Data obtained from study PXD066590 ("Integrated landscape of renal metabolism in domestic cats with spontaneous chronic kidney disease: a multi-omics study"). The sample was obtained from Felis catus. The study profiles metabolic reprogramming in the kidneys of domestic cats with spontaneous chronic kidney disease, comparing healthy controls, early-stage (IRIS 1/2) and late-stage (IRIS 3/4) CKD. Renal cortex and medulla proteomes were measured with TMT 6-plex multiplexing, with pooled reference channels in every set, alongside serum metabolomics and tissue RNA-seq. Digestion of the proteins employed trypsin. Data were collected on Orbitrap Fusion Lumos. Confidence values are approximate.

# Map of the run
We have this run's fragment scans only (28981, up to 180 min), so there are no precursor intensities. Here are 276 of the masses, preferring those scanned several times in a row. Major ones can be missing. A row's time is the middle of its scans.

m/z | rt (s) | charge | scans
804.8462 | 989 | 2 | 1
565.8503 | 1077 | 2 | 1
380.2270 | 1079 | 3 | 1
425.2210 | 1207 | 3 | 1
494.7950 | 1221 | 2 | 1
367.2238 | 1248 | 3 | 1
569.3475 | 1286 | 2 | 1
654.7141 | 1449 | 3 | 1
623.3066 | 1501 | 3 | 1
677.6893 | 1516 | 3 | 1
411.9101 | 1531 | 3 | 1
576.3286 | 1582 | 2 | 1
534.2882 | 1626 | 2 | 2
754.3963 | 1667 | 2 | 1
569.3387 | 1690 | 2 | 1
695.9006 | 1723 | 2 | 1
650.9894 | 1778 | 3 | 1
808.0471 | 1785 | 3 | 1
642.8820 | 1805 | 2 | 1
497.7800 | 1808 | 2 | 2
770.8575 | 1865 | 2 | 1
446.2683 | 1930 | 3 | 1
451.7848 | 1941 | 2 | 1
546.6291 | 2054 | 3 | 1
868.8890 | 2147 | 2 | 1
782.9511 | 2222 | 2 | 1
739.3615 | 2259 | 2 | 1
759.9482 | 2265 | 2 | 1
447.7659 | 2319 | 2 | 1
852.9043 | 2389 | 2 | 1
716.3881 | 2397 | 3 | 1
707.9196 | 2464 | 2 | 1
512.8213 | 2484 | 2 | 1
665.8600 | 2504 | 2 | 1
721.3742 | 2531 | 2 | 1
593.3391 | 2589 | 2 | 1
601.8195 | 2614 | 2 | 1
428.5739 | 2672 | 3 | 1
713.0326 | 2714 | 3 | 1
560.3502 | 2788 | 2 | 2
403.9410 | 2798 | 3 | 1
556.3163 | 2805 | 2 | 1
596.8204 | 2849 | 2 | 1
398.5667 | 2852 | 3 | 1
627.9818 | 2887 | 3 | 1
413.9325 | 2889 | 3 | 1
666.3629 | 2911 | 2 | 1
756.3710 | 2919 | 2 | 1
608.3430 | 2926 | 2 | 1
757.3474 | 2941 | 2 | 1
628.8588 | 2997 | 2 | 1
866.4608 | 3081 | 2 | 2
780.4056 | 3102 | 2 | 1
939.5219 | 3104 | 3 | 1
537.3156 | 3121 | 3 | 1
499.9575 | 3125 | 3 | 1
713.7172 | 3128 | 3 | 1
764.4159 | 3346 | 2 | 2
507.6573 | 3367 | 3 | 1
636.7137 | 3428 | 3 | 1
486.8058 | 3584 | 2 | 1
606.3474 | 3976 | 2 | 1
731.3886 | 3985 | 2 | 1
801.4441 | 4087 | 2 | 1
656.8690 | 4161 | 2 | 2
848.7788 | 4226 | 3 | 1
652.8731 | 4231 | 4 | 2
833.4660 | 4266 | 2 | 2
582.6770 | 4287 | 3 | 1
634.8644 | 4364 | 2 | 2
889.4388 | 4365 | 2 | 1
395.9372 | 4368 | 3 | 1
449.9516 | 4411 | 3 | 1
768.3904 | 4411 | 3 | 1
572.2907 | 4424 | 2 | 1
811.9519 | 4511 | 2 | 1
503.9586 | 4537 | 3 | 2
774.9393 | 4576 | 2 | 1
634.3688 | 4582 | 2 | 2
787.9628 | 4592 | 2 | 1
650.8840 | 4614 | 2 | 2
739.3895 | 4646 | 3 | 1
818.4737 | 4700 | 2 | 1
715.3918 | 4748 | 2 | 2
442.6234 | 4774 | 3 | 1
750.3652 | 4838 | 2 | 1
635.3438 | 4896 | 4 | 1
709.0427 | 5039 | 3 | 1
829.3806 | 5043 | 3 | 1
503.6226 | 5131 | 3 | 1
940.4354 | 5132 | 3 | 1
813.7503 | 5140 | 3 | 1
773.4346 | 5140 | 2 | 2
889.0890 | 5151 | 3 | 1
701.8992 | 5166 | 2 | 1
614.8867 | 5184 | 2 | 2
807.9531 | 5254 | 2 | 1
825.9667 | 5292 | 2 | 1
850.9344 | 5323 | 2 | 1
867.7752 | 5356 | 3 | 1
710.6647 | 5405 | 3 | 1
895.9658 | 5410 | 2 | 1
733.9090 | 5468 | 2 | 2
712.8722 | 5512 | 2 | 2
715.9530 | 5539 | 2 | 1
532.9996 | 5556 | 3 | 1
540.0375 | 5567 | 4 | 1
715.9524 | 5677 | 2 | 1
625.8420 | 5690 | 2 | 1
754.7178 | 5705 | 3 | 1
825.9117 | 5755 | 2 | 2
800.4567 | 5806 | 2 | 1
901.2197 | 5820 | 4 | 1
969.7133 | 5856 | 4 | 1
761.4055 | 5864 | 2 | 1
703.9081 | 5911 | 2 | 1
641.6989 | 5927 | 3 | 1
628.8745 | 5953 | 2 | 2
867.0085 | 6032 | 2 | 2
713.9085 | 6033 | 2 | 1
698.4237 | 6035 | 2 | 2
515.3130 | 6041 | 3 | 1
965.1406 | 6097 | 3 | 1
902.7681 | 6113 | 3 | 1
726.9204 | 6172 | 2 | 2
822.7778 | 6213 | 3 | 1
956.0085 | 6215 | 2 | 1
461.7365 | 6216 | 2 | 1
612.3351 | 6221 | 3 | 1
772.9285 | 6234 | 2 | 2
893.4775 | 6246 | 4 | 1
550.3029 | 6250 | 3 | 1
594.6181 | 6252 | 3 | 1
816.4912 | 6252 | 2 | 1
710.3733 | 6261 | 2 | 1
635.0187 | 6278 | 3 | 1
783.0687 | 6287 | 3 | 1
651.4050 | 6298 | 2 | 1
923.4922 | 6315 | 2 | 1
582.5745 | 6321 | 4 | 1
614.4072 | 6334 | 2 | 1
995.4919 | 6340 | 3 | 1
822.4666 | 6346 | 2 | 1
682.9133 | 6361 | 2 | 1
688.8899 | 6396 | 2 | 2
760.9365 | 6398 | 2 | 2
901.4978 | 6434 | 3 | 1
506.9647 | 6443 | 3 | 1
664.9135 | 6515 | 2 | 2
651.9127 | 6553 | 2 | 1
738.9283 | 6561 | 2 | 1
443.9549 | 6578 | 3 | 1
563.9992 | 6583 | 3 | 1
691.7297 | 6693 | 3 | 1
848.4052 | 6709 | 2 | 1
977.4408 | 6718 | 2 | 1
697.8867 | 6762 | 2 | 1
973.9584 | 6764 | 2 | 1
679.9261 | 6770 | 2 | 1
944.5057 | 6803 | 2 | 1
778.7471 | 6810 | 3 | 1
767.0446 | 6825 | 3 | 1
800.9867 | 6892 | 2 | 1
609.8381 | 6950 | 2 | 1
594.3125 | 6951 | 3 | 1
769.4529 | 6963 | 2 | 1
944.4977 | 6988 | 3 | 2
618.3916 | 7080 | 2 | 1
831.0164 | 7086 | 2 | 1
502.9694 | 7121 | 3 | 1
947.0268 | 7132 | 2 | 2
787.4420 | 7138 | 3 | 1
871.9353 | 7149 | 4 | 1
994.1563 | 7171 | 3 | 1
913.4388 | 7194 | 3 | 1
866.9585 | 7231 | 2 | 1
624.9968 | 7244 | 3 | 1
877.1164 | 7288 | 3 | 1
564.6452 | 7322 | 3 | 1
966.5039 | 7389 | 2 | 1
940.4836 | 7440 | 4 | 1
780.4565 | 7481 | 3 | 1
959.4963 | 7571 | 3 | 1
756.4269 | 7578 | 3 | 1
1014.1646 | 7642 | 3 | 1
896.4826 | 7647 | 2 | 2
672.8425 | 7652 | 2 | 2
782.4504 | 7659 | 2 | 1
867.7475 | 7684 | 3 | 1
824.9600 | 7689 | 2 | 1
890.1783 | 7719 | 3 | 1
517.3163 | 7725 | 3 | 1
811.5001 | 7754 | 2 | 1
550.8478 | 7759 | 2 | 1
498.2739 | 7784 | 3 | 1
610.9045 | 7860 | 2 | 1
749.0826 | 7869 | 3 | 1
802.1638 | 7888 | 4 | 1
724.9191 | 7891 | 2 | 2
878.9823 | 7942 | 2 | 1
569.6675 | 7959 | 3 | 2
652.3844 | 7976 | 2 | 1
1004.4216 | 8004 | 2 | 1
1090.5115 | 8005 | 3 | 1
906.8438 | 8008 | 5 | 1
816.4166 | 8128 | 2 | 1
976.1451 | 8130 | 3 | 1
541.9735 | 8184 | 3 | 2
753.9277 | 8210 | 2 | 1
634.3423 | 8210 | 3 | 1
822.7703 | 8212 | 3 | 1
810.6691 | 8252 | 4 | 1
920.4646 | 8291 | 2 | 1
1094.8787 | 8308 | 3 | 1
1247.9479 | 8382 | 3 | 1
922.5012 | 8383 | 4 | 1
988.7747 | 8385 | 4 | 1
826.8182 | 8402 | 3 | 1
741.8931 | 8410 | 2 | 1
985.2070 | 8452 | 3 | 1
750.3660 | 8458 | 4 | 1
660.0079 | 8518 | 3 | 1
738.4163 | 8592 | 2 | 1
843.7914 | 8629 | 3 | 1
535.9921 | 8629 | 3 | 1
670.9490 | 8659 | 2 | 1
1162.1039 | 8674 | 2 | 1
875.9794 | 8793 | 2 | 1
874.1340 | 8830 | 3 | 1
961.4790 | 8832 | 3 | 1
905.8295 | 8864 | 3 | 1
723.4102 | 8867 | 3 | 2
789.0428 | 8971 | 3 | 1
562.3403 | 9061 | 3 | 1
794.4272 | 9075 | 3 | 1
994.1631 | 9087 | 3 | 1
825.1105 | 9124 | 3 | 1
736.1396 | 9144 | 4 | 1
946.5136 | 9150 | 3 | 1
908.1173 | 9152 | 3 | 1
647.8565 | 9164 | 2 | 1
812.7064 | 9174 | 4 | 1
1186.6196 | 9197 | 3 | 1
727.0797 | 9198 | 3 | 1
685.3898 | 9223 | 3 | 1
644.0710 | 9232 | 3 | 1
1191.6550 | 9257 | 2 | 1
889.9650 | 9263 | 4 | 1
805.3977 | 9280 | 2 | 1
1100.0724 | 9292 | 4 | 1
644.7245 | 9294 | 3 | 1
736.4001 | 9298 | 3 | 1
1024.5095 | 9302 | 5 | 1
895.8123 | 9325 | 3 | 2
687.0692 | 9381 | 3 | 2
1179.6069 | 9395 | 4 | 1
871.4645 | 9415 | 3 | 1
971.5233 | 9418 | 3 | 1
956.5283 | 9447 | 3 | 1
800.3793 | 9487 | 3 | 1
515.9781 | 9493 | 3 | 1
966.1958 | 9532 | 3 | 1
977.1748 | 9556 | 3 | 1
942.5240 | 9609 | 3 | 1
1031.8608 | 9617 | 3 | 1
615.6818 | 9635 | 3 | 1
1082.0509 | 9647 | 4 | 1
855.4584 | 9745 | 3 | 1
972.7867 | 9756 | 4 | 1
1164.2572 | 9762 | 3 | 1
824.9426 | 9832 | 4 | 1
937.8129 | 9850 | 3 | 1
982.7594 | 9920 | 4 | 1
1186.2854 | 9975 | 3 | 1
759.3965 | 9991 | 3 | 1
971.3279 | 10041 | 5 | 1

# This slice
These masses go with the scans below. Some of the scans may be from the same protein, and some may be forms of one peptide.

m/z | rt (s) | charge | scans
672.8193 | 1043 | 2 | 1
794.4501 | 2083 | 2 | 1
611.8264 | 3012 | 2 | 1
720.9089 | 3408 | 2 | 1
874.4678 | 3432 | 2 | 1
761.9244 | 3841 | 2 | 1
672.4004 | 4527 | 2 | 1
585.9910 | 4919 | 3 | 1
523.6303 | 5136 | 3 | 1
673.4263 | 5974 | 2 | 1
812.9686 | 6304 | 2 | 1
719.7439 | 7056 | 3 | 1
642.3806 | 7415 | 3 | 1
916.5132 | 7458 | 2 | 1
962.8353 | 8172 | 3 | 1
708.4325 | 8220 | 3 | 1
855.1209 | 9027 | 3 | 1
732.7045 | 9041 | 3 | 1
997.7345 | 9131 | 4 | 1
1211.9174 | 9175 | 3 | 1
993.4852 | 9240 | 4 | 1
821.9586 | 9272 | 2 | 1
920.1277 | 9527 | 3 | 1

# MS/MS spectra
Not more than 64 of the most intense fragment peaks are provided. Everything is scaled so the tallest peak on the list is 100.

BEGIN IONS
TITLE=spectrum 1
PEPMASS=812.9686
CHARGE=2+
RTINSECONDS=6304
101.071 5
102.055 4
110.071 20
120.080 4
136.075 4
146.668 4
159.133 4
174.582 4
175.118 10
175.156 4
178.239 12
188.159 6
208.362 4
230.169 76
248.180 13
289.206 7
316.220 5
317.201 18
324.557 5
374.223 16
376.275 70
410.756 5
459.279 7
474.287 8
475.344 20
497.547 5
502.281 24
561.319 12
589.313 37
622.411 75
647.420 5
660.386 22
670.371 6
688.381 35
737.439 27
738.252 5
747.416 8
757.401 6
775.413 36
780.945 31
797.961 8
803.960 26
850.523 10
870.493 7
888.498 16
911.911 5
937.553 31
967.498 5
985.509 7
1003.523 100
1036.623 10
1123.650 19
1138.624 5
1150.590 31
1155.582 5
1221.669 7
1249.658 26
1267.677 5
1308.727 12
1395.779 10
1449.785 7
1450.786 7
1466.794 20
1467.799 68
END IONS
ID: (tmt)-SGQSVSLDFVK(tmt), secure, 99%
Peak annotations: 101.071 imm(Q), 120.080 imm(F), 230.169 cleaved tag, 289.206 a1, 317.201 b1, 374.223 b2, 376.275 y1, 474.287 a3, 475.344 y2, 502.281 b3, 561.319 a4, 589.313 b4, 622.411 y3, 660.386 a5, 670.371 b5-H2O, 688.381 b5, 737.439 y4, 747.416 a6, 757.401 b6-H2O, 775.413 b6, 803.960 precursor-H2O++, 850.523 y5, 870.493 b7-H2O, 888.498 b7, 937.553 y6, 985.509 b8-H2O, 1003.523 b8, 1036.623 y7, 1123.650 y8, 1150.590 b9, 1221.669 a10, 1249.658 b10, 1308.727 y10

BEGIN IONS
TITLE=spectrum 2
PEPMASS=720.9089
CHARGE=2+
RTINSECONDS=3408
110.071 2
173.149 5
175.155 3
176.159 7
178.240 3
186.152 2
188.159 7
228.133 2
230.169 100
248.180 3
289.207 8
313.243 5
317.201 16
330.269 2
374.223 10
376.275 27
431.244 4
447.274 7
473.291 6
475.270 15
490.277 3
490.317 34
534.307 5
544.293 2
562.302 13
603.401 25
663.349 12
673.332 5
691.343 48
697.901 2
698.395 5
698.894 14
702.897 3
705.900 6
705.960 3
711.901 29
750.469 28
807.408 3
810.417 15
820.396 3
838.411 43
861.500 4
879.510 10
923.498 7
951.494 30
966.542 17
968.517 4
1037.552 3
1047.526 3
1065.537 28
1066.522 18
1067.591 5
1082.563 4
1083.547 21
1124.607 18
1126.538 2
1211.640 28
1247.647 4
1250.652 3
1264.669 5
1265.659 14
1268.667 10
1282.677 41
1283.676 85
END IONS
ID: (tmt)-SGTSEFLNK(tmt), secure, 99%
Peak annotations: 228.133 int(LN), 230.169 cleaved tag, 289.207 a1, 317.201 b1, 374.223 b2, 376.275 y1, 447.274 a3, 473.291 y2-NH3, 475.270 b3, 490.317 y2, 534.307 a4, 544.293 b4-H2O, 562.302 b4, 603.401 y3, 663.349 a5, 673.332 b5-H2O, 691.343 b5, 711.901 precursor-H2O++, 750.469 y4, 810.417 a6, 820.396 b6-H2O, 838.411 b6, 861.500 y5-H2O, 879.510 y5, 923.498 a7, 951.494 b7, 966.542 y6, 1047.526 b8-H2O, 1065.537 b8, 1067.591 y7, 1124.607 y8

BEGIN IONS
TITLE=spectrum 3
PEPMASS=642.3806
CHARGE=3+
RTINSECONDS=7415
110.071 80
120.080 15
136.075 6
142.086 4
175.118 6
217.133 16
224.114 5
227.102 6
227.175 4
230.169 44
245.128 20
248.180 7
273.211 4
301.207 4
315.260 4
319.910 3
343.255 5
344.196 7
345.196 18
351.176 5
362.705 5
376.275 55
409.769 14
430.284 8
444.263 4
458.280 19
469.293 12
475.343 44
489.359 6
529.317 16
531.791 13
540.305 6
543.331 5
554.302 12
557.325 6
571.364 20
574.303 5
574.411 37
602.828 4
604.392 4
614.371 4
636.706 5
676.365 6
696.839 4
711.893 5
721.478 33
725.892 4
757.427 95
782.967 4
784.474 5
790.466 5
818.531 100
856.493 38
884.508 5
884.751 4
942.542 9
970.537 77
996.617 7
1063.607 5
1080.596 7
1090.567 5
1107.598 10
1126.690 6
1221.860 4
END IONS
ID: (tmt)-DILADVNHPFVVK(tmt), secure, 99%
Peak annotations: 110.071 imm(H), 120.080 imm(F), 217.133 int(PF-CO), 227.175 int(IL), 230.169 cleaved tag, 245.128 int(PF), 344.196 int(PFV), 345.196 b1, 351.176 int(VNH), 376.275 y1, 409.769 y5++, 430.284 a2, 458.280 b2, 475.343 y2, 554.302 b8++, 571.364 b3, 574.411 y3, 602.828 b9++, 636.706 precursor-NH3+++, 676.365 b10++, 721.478 y4, 725.892 b11++, 757.427 b5, 818.531 y5, 856.493 b6, 942.542 a7, 970.537 b7, 1090.567 b8-NH3, 1107.598 b8

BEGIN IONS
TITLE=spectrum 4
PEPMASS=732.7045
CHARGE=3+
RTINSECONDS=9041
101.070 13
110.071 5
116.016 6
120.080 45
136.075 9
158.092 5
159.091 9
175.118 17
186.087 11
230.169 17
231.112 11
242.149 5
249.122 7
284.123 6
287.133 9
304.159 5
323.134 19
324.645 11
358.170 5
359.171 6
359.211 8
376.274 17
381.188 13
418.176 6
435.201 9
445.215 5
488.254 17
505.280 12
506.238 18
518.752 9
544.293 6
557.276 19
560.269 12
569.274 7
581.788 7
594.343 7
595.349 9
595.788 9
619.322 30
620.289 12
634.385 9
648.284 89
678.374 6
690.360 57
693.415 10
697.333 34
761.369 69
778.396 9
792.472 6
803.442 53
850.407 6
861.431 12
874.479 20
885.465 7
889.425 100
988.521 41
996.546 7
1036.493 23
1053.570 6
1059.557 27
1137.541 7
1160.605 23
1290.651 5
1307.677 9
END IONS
ID: (tmt)-EEC(cam)LQFTANALALAMER, secure, 99%
Peak annotations: 101.070 imm(Q), 120.080 imm(F), 158.092 y1-NH3, 175.118 y1, 186.087 int(AN), 230.169 cleaved tag, 231.112 int(FT-H2O), 242.149 int(LQ), 249.122 int(FT), 287.133 y2-NH3, 304.159 y2, 358.170 int(TANA), 359.211 b1, 418.176 y3-NH3, 435.201 y3, 488.254 b2, 506.238 y4, 619.322 y5, 620.289 a3, 648.284 b3, 690.360 y6, 761.369 b4, 803.442 y7, 861.431 a5, 874.479 y8, 889.425 b5, 988.521 y9, 1036.493 b6, 1059.557 y10, 1137.541 b7, 1160.605 y11, 1290.651 y12-NH3, 1307.677 y12

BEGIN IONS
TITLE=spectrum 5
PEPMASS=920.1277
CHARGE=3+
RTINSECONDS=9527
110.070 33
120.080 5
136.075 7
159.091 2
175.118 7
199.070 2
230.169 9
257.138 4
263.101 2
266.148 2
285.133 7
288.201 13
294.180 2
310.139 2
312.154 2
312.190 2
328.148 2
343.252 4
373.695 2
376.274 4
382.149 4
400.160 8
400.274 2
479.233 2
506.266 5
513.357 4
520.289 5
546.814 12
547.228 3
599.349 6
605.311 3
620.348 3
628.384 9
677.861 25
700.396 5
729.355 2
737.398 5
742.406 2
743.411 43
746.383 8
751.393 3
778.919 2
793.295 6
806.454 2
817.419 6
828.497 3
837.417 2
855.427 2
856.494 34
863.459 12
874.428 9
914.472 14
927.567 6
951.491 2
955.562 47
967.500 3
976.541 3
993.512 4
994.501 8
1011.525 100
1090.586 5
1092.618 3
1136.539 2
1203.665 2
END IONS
ID: (tmt)-LGIDDLVHFDFMDPPAPETLMR, secure, 99%
Peak annotations: 110.070 imm(H), 120.080 imm(F), 175.118 y1, 230.169 cleaved tag, 257.138 int(HF-CO), 263.101 int(FD), 266.148 int(PPA), 285.133 int(HF), 310.139 int(DPP), 328.148 int(PET), 343.252 b1, 373.695 y6++, 400.160 int(HFD), 400.274 b2, 506.266 y9++, 513.357 b3, 520.289 y4, 546.814 b8++, 547.228 int(HFDF), 620.348 b9++, 628.384 b4, 677.861 b10++, 729.355 y6-NH3, 743.411 b5, 746.383 y6, 751.393 b11++, 817.419 y7, 828.497 a6, 856.494 b6, 874.428 b13++, 914.472 y8, 927.567 a7, 955.562 b7, 993.512 y9-H2O, 994.501 y9-NH3, 1011.525 y9, 1092.618 b8

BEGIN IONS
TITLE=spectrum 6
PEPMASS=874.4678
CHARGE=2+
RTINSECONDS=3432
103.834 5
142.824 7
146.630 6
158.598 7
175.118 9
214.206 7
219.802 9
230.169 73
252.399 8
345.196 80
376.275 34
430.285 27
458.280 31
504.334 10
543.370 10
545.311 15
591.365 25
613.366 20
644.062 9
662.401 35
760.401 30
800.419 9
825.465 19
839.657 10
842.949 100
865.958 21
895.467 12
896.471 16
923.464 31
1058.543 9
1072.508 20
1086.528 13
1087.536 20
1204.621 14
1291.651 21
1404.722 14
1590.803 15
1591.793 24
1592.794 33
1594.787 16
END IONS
ID: (tmt)-DISTNYYASQK(tmt), secure, 99%
Peak annotations: 230.169 cleaved tag, 345.196 b1, 376.275 y1, 430.285 a2, 458.280 b2, 504.334 y2, 545.311 b3, 591.365 y3, 662.401 y4, 760.401 b5, 825.465 y5, 865.958 precursor-NH3++, 895.467 a6, 923.464 b6, 1086.528 b7

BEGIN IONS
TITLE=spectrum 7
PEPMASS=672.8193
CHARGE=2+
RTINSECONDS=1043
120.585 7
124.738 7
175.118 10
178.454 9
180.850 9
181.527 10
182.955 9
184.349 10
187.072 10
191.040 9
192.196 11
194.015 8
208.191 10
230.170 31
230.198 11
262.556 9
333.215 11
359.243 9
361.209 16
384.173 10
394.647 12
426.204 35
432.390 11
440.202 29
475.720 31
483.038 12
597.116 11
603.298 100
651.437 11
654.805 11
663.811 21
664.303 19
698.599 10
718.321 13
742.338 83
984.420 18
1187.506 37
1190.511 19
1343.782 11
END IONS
ID: (tmt)-MHEDHAYGR, secure, 99%
Peak annotations: 175.118 y1, 230.170 cleaved tag, 333.215 a1, 361.209 b1, 440.202 b5++, 475.720 b6++, 603.298 y5, 663.811 precursor-H2O++, 664.303 precursor-NH3++, 718.321 y6, 742.338 b4, 984.420 y8

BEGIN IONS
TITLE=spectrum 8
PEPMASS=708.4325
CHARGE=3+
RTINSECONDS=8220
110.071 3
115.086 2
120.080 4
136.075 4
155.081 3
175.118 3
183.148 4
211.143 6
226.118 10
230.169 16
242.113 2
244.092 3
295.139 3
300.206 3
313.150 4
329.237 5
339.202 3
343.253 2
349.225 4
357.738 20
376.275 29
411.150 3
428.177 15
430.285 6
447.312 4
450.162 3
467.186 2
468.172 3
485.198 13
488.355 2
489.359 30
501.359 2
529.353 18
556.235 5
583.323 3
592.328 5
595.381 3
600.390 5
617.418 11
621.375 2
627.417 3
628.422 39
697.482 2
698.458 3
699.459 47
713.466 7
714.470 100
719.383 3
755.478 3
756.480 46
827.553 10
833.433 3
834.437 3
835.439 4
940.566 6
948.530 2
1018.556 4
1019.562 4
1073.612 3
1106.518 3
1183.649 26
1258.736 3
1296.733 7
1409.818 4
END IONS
ID: (tmt)-VTVVAGPSQDIIPQLK(tmt), secure, 99%
Peak annotations: 155.081 int(GP), 183.148 int(IP-CO), 211.143 int(IP), 226.118 int(PQ), 230.169 cleaved tag, 242.113 int(GPS), 244.092 int(QD), 295.139 int(PSQ-H2O), 313.150 int(PSQ), 329.237 b1, 339.202 int(IPQ), 349.225 y4-NH3++, 357.738 y4++, 376.275 y1, 428.177 int(PSQD), 430.285 b2, 489.359 y2, 501.359 a3, 529.353 b3, 600.390 y3-NH3, 617.418 y3, 628.422 b4, 699.459 b5, 714.470 y4, 756.480 b6, 827.553 y5, 940.566 b8, 1183.649 b10, 1296.733 b11, 1409.818 b12

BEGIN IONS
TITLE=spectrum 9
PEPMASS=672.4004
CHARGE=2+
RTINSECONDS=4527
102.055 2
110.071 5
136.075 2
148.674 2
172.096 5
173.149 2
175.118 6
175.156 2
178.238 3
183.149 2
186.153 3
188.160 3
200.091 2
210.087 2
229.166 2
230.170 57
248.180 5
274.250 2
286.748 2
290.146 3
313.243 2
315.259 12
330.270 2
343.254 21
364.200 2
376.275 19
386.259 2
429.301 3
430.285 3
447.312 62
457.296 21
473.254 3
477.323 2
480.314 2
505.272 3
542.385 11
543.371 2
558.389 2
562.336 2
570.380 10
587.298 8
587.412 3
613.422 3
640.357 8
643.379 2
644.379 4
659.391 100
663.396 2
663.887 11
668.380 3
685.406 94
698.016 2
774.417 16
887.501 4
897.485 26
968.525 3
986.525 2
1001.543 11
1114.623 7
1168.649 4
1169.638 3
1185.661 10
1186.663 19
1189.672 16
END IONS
ID: (tmt)-LNIDPDAK(tmt), secure, 99%
Peak annotations: 230.170 cleaved tag, 315.259 a1, 343.254 b1, 376.275 y1, 429.301 a2, 430.285 y2-NH3, 447.312 y2, 457.296 b2, 542.385 a3, 562.336 y3, 570.380 b3, 659.391 y4, 663.396 precursor-H2O++, 663.887 precursor-NH3++, 668.380 b4-NH3, 685.406 b4, 774.417 y5, 887.501 y6, 897.485 b6, 968.525 b7, 1001.543 y7

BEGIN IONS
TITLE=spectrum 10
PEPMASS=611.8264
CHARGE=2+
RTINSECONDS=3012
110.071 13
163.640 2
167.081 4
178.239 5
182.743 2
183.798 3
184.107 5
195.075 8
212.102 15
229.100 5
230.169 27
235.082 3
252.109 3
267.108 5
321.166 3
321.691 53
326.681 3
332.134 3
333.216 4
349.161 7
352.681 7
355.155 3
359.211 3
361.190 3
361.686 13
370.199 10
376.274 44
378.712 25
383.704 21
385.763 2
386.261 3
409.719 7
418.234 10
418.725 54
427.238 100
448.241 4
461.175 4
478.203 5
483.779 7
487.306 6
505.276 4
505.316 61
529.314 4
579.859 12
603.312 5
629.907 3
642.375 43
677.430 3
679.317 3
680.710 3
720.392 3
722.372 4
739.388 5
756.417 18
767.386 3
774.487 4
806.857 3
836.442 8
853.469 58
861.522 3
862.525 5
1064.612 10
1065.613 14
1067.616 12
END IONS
ID: no confident match

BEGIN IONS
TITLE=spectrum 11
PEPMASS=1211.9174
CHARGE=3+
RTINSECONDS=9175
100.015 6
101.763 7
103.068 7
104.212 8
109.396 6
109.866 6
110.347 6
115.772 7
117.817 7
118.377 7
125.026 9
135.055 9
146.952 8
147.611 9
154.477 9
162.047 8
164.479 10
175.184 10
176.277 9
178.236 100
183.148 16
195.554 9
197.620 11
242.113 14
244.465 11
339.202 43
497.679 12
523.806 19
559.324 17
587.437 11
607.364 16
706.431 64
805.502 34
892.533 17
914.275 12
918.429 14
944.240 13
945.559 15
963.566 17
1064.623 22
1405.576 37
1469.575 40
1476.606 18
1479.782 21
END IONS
ID: (tmt)-YTIVVSATASDAAPLQYLAPYSGC(cam)SM(ox)GEYFR, probable, 90%
Peak annotations: 339.202 int(PLQ), 607.364 b3, 706.431 b4, 805.502 b5, 892.533 b6, 945.559 b7-H2O, 963.566 b7, 1064.623 b8, 1405.576 y12-CH4SO, 1469.575 y12, 1479.782 b13

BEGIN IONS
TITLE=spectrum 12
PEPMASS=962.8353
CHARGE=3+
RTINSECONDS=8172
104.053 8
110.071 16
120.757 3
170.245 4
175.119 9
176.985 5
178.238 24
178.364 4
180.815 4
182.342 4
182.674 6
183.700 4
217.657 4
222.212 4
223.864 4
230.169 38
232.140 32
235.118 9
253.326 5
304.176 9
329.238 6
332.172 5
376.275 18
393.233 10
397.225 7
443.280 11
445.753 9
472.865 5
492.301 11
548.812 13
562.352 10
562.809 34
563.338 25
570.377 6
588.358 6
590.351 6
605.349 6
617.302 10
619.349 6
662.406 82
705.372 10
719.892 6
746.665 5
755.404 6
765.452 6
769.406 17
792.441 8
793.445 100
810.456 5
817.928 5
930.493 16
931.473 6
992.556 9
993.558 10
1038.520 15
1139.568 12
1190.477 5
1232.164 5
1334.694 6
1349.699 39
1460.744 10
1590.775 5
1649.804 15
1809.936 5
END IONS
ID: (tmt)-YVAVMPPHIGDQPLTGAYSVTLDGR, secure, 99%
Peak annotations: 104.053 imm(M), 110.071 imm(H), 175.119 y1, 230.169 cleaved tag, 232.140 y2, 235.118 int(PH), 332.172 int(PPH), 393.233 b1, 492.301 b2, 562.809 b8++, 563.338 b3, 617.302 int(PPHIGD), 619.349 b9++, 662.406 b4, 705.372 b11++, 765.452 a5, 769.406 b12++, 793.445 b5, 817.928 b13++, 1038.520 y10, 1139.568 y11, 1349.699 y13, 1460.744 y14-NH3, 1649.804 y16

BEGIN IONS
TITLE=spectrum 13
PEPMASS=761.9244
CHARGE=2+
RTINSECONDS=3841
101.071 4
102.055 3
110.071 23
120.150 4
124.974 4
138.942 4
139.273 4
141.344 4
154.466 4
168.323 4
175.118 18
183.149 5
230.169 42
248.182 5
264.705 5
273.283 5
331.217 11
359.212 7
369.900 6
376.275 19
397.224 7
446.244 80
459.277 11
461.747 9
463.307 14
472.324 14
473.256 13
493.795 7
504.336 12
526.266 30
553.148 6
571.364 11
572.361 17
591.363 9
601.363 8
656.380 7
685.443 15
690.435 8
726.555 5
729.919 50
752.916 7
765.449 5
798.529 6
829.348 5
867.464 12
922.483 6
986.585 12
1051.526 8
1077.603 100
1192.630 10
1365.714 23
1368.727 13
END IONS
ID: (tmt)-TDPLHEELLAR, secure, 99%
Peak annotations: 102.055 imm(E), 110.071 imm(H), 175.118 y1, 230.169 cleaved tag, 331.217 b1, 397.224 b5++, 446.244 b2, 461.747 b6++, 472.324 y4, 526.266 b7++, 601.363 y5, 656.380 b4, 752.916 precursor-H2O++, 867.464 y7, 922.483 b6, 1051.526 b7, 1077.603 y9, 1192.630 y10

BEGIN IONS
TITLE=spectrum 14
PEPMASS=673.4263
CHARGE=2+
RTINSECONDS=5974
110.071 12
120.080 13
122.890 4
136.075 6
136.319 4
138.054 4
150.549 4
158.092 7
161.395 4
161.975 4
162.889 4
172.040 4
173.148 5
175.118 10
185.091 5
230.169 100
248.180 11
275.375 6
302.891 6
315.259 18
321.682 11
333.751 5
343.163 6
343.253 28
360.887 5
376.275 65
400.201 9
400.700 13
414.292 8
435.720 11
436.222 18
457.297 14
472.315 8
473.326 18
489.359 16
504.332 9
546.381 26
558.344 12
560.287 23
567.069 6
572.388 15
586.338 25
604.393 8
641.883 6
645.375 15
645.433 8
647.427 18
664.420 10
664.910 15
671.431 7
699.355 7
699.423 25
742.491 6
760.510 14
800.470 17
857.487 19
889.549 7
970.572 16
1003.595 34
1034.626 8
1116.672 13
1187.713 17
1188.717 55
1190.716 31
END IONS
ID: (tmt)-INELTGIK(tmt), secure, 99%
Peak annotations: 230.169 cleaved tag, 315.259 a1, 343.253 b1, 376.275 y1, 457.297 b2, 489.359 y2, 546.381 y3, 558.344 a3, 586.338 b3, 647.427 y4, 664.420 precursor-H2O++, 664.910 precursor-NH3++, 671.431 a4, 699.423 b4, 760.510 y5, 800.470 b5, 857.487 b6, 889.549 y6, 970.572 b7, 1003.595 y7

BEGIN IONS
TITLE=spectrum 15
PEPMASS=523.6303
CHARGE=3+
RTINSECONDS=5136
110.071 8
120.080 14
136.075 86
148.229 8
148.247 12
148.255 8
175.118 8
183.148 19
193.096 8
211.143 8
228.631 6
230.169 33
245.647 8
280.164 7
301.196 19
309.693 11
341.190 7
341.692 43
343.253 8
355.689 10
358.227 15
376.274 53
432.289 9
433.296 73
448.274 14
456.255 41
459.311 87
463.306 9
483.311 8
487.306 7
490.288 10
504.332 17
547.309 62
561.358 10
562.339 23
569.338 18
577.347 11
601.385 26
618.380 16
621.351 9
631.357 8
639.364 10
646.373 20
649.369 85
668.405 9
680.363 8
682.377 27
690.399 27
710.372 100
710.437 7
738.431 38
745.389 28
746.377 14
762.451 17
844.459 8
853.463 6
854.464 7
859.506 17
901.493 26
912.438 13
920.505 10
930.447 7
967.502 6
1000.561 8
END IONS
ID: (tmt)-LM(ox)GYPLSEGK(tmt), secure, 99%
Peak annotations: 136.075 imm(Y), 183.148 int(PL-CO), 211.143 int(PL), 230.169 cleaved tag, 343.253 b1, 376.274 y1, 433.296 y2, 483.311 b3-CH4SO, 490.288 b2, 547.309 b3, 562.339 y3, 631.357 y4-H2O, 646.373 b4-CH4SO, 649.369 y4, 682.377 a4, 710.372 b4, 762.451 y5, 859.506 y6, 920.505 b6

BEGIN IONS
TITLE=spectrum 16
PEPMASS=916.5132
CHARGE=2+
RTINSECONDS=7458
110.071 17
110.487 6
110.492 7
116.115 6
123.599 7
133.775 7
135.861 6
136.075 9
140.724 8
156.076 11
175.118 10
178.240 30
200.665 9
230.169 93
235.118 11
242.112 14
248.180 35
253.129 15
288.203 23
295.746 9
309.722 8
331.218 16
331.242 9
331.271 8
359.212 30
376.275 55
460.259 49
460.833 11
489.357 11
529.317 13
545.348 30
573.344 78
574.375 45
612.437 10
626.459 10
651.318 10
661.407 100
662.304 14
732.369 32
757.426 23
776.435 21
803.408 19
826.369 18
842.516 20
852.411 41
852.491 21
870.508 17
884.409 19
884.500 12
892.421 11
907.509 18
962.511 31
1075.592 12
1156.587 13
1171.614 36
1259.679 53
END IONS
ID: (tmt)-ETLPSIWDSPTK(tmt), secure, 99%
Peak annotations: 230.169 cleaved tag, 331.218 a1, 359.212 b1, 376.275 y1, 460.259 b2, 545.348 a3, 573.344 b3, 574.375 y3, 661.407 y4, 757.426 b5, 776.435 y5, 842.516 a6, 870.508 b6, 907.509 precursor-H2O++, 962.511 y6, 1075.592 y7, 1171.614 b8, 1259.679 y9

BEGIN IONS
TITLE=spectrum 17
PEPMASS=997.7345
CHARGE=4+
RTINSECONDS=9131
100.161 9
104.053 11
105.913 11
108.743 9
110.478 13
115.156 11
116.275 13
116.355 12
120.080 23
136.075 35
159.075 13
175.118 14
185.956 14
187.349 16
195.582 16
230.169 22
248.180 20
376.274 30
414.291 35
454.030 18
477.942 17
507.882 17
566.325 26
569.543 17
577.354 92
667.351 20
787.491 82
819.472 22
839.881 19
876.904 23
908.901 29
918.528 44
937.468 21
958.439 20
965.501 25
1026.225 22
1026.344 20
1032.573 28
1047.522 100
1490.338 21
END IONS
ID: (tmt)-ALYPLMNVDDLYGTLYVPHDGTM(ox)DPAGTC(cam)TALTR at M+1, probable, 85%
Peak annotations: 104.053 imm(M), 136.075 imm(Y), 159.075 int(GT), 175.118 y1, 230.169 cleaved tag, 414.291 b2, 577.354 b3, 787.491 b5, 876.904 y17-CH4SO++, 908.901 y17++, 918.528 b6, 958.439 y18++, 1032.573 b7, 1047.522 y10

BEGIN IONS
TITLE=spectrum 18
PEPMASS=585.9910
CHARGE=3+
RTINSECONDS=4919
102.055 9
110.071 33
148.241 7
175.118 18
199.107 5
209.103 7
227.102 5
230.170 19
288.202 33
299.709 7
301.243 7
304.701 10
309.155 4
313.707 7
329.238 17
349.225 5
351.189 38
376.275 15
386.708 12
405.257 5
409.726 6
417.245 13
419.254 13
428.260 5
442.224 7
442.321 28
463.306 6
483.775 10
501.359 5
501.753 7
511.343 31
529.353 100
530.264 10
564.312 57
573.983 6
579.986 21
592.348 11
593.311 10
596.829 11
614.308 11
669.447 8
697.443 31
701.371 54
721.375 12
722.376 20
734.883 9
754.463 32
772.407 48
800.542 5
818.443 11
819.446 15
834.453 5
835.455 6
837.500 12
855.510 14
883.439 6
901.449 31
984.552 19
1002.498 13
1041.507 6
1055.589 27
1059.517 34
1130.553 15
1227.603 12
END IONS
ID: (tmt)-VLSPAGTEAHFELR, secure, 99%
Peak annotations: 102.055 imm(E), 110.071 imm(H), 175.118 y1, 209.103 int(AH), 230.170 cleaved tag, 288.202 y2, 301.243 a1, 329.238 b1, 351.189 y5++, 386.708 y6++, 417.245 y3, 442.224 y7-H2O++, 442.321 b2, 501.359 a3, 501.753 y8++, 511.343 b3-H2O, 529.353 b3, 530.264 y9++, 564.312 y4, 579.986 precursor-H2O+++, 596.829 b10++, 614.308 y11++, 669.447 a5, 697.443 b5, 701.371 y5, 734.883 b12++, 754.463 b6, 772.407 y6, 837.500 b7-H2O, 855.510 b7, 883.439 y7-H2O, 901.449 y7, 984.552 b8, 1002.498 y8, 1041.507 y9-H2O, 1055.589 b9, 1059.517 y9, 1130.553 y10, 1227.603 y11

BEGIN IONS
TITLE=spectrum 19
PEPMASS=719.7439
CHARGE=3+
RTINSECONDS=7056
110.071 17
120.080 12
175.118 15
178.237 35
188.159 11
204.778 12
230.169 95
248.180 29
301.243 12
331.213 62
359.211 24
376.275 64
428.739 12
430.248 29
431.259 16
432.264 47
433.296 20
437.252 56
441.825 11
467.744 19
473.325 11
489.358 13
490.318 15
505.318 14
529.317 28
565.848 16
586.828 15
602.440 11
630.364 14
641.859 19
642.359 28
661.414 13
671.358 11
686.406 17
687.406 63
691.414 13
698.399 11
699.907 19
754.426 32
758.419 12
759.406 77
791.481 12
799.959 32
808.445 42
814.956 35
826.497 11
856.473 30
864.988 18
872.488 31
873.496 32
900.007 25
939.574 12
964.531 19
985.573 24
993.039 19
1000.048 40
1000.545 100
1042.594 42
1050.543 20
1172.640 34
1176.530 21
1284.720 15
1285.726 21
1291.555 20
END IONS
ID: (tmt)-EAVTEILGIEPDREK(tmt), secure, 99%
Peak annotations: 230.169 cleaved tag, 331.213 y3++, 359.211 b1, 376.275 y1, 428.739 y5-NH3++, 430.248 b2, 437.252 y5++, 505.318 y2, 529.317 b3, 586.828 y8++, 630.364 b4, 661.414 y3, 699.907 y10++, 759.406 b5, 814.956 y12++, 856.473 y5-NH3, 872.488 b6, 873.496 y5, 900.007 y14++, 985.573 b7, 1042.594 b8, 1172.640 y8, 1284.720 b10, 1285.726 y9

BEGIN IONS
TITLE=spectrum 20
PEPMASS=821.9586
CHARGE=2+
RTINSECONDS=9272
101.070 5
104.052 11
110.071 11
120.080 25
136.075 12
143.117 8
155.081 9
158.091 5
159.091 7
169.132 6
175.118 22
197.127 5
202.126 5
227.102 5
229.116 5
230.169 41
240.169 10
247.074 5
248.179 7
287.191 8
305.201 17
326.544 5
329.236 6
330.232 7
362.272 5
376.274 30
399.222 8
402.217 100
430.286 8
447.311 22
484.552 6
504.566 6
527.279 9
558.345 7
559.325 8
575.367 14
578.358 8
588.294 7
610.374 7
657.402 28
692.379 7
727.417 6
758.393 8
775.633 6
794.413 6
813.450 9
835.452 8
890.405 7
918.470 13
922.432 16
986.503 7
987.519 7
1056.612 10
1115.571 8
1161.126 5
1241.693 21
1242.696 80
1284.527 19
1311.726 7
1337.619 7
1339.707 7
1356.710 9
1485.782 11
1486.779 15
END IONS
ID: (tmt)-GN(deam)WGLLDQVAALR, secure, 99%
Peak annotations: 101.070 imm(Q), 158.091 y1-NH3, 159.091 imm(W), 175.118 y1, 230.169 cleaved tag, 287.191 b1, 399.222 int(GLLD), 402.217 b2, 588.294 b3, 657.402 y6, 758.393 b5, 813.450 precursor-NH3++, 986.503 b7, 1241.693 y11, 1339.707 y12-NH3, 1356.710 y12

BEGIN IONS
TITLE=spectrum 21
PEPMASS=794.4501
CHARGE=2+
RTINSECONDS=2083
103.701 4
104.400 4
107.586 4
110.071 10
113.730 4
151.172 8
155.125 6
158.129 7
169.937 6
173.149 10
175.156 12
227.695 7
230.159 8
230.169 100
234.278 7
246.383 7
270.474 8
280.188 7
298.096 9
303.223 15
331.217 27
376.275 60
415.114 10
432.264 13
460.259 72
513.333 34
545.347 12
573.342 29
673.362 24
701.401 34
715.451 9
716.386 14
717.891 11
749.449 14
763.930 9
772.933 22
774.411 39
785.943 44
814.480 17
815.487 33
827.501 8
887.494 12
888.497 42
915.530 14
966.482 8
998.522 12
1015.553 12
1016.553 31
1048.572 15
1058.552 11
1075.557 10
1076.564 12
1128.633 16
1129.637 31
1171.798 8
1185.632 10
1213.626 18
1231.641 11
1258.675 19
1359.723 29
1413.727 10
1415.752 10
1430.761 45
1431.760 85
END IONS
ID: (tmt)-TEIQLTC(cam)HK(tmt), secure, 99%
Peak annotations: 110.071 imm(H), 230.169 cleaved tag, 298.096 int(C(cam)H), 303.223 a1, 331.217 b1, 376.275 y1, 432.264 a2, 460.259 b2, 513.333 y2, 545.347 a3, 573.342 b3, 673.362 y3, 701.401 b4, 774.411 y4, 814.480 b5, 887.494 y5, 915.530 b6, 998.522 y6-NH3, 1015.553 y6, 1075.557 b7, 1076.564 b7 iso1, 1128.633 y7

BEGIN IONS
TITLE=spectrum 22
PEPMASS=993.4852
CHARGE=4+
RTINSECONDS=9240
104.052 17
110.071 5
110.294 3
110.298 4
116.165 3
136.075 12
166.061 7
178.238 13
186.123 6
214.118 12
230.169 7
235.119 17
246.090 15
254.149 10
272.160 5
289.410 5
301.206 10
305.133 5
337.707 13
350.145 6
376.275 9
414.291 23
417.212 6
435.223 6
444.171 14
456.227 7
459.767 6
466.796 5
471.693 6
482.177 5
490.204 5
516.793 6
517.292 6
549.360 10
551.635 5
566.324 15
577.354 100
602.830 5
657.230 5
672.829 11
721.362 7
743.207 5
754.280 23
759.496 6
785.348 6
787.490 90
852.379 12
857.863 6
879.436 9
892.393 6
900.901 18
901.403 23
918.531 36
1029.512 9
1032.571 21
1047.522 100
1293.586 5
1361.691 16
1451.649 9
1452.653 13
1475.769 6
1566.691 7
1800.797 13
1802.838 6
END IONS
ID: (tmt)-ALYPLMNVDDLYGTLYVPHDGTMDPAGTC(cam)TALTR, probable, 90%
Peak annotations: 104.052 imm(M), 110.071 imm(H), 136.075 imm(Y), 186.123 y3-H2O++, 214.118 int(NV), 230.169 cleaved tag, 235.119 int(PH), 246.090 int(MN), 254.149 int(GTL-H2O), 272.160 int(GTL), 301.206 b1, 350.145 int(PHD), 414.291 b2, 435.223 int(LYGT), 444.171 int(NVDD), 456.227 int(PLMN), 549.360 a3, 577.354 b3, 721.362 y6, 759.496 a5, 787.490 b5, 852.379 y16++, 879.436 y8, 892.393 y17-NH3++, 900.901 y17++, 901.403 y17++ iso1, 918.531 b6, 1029.512 y10-H2O, 1032.571 b7, 1047.522 y10, 1293.586 y12, 1361.691 b10, 1451.649 y14, 1452.653 y14 iso1, 1566.691 y15, 1800.797 y17

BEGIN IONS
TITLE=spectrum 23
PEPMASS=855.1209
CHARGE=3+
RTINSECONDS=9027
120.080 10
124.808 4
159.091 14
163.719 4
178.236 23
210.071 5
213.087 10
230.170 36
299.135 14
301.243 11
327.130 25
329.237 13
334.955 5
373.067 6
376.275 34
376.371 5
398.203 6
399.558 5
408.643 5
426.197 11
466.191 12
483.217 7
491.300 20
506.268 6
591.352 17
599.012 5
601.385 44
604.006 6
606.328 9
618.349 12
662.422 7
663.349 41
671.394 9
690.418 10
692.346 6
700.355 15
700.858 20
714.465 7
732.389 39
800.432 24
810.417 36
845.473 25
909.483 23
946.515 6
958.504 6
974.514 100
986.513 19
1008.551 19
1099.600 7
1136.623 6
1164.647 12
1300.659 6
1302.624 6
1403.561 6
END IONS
ID: (tmt)-GMSLNLEPDNVGVVVFGN(deam)DK(tmt), secure, 99%
Peak annotations: 120.080 imm(F), 213.087 int(PD), 230.170 cleaved tag, 327.130 int(PDN), 376.275 y1, 426.197 int(PDNV), 483.217 int(PDNVG), 491.300 y2, 606.328 y3, 618.349 b4, 663.349 y4, 732.389 b5, 810.417 y5, 845.473 b6, 909.483 y6, 946.515 a7, 974.514 b7, 1008.551 y7, 1164.647 y9

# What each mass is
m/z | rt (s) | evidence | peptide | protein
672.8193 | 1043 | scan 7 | (tmt)-MHEDHAYGR | SARDH
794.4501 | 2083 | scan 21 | (tmt)-TEIQLTC(cam)HK(tmt) | SYPL1
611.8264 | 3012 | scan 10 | unlabelled | -
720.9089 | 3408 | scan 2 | (tmt)-SGTSEFLNK(tmt) | HSP90B1
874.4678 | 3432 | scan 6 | (tmt)-DISTNYYASQK(tmt) | HSP90B1
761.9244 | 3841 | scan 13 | (tmt)-TDPLHEELLAR | SARDH
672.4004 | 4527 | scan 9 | (tmt)-LNIDPDAK(tmt) | HSP90B1
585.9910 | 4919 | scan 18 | (tmt)-VLSPAGTEAHFELR | A1BG
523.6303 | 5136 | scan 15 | (tmt)-LM(ox)GYPLSEGK(tmt) | CES-K1
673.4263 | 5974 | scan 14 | (tmt)-INELTGIK(tmt) | PSMC2
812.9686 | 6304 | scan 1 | (tmt)-SGQSVSLDFVK(tmt) | SARDH
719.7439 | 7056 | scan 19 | (tmt)-EAVTEILGIEPDREK(tmt) | TSN
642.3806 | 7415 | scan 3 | (tmt)-DILADVNHPFVVK(tmt) | RPS6KA1
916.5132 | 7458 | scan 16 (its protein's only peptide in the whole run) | (tmt)-ETLPSIWDSPTK(tmt) | ALG5 (rests on one peptide)
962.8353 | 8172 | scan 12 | (tmt)-YVAVMPPHIGDQPLTGAYSVTLDGR | BLVRB
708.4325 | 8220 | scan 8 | (tmt)-VTVVAGPSQDIIPQLK(tmt) | COMT
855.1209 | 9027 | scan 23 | (tmt)-GMSLNLEPDNVGVVVFGN(deam)DK(tmt) | ATP5F1A
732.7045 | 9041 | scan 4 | (tmt)-EEC(cam)LQFTANALALAMER | PSMB6
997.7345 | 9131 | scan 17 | (tmt)-ALYPLMNVDDLYGTLYVPHDGTM(ox)DPAGTC(cam)TALTR at M+1 | SARDH
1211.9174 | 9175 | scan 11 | (tmt)-YTIVVSATASDAAPLQYLAPYSGC(cam)SM(ox)GEYFR | ATP5F1A
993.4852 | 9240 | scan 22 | (tmt)-ALYPLMNVDDLYGTLYVPHDGTMDPAGTC(cam)TALTR | SARDH
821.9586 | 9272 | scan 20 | (tmt)-GN(deam)WGLLDQVAALR | CES-K1
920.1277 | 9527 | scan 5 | (tmt)-LGIDDLVHFDFMDPPAPETLMR | DHX15

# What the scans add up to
- Scans 1, 7, 13, 17 and 22: 4 peptides of Sarcosine dehydrogenase (SARDH, A0ABI7VTS0). These scans cover residues 259-292, 555-565, 602-610 and 944-954 of its 988 residues.
- Scans 2, 6 and 9: 3 peptides of Histidine kinase/HSP90-like ATPase domain-containing protein (HSP90B1, A0ABI7Y6V5). These scans cover residues 85-93, 588-598 and 663-670 of its 720 residues.
- Scans 11 and 23: 2 peptides of ATP synthase subunit alpha (ATP5F1A, A0ABI7YD11). These scans cover residues 104-123 and 271-301 of its 553 residues.
- Scans 15 and 20: 2 peptides of Carboxylic ester hydrolase (CES-K1, Q766D7). These scans cover residues 188-200 and 362-371 of its 566 residues.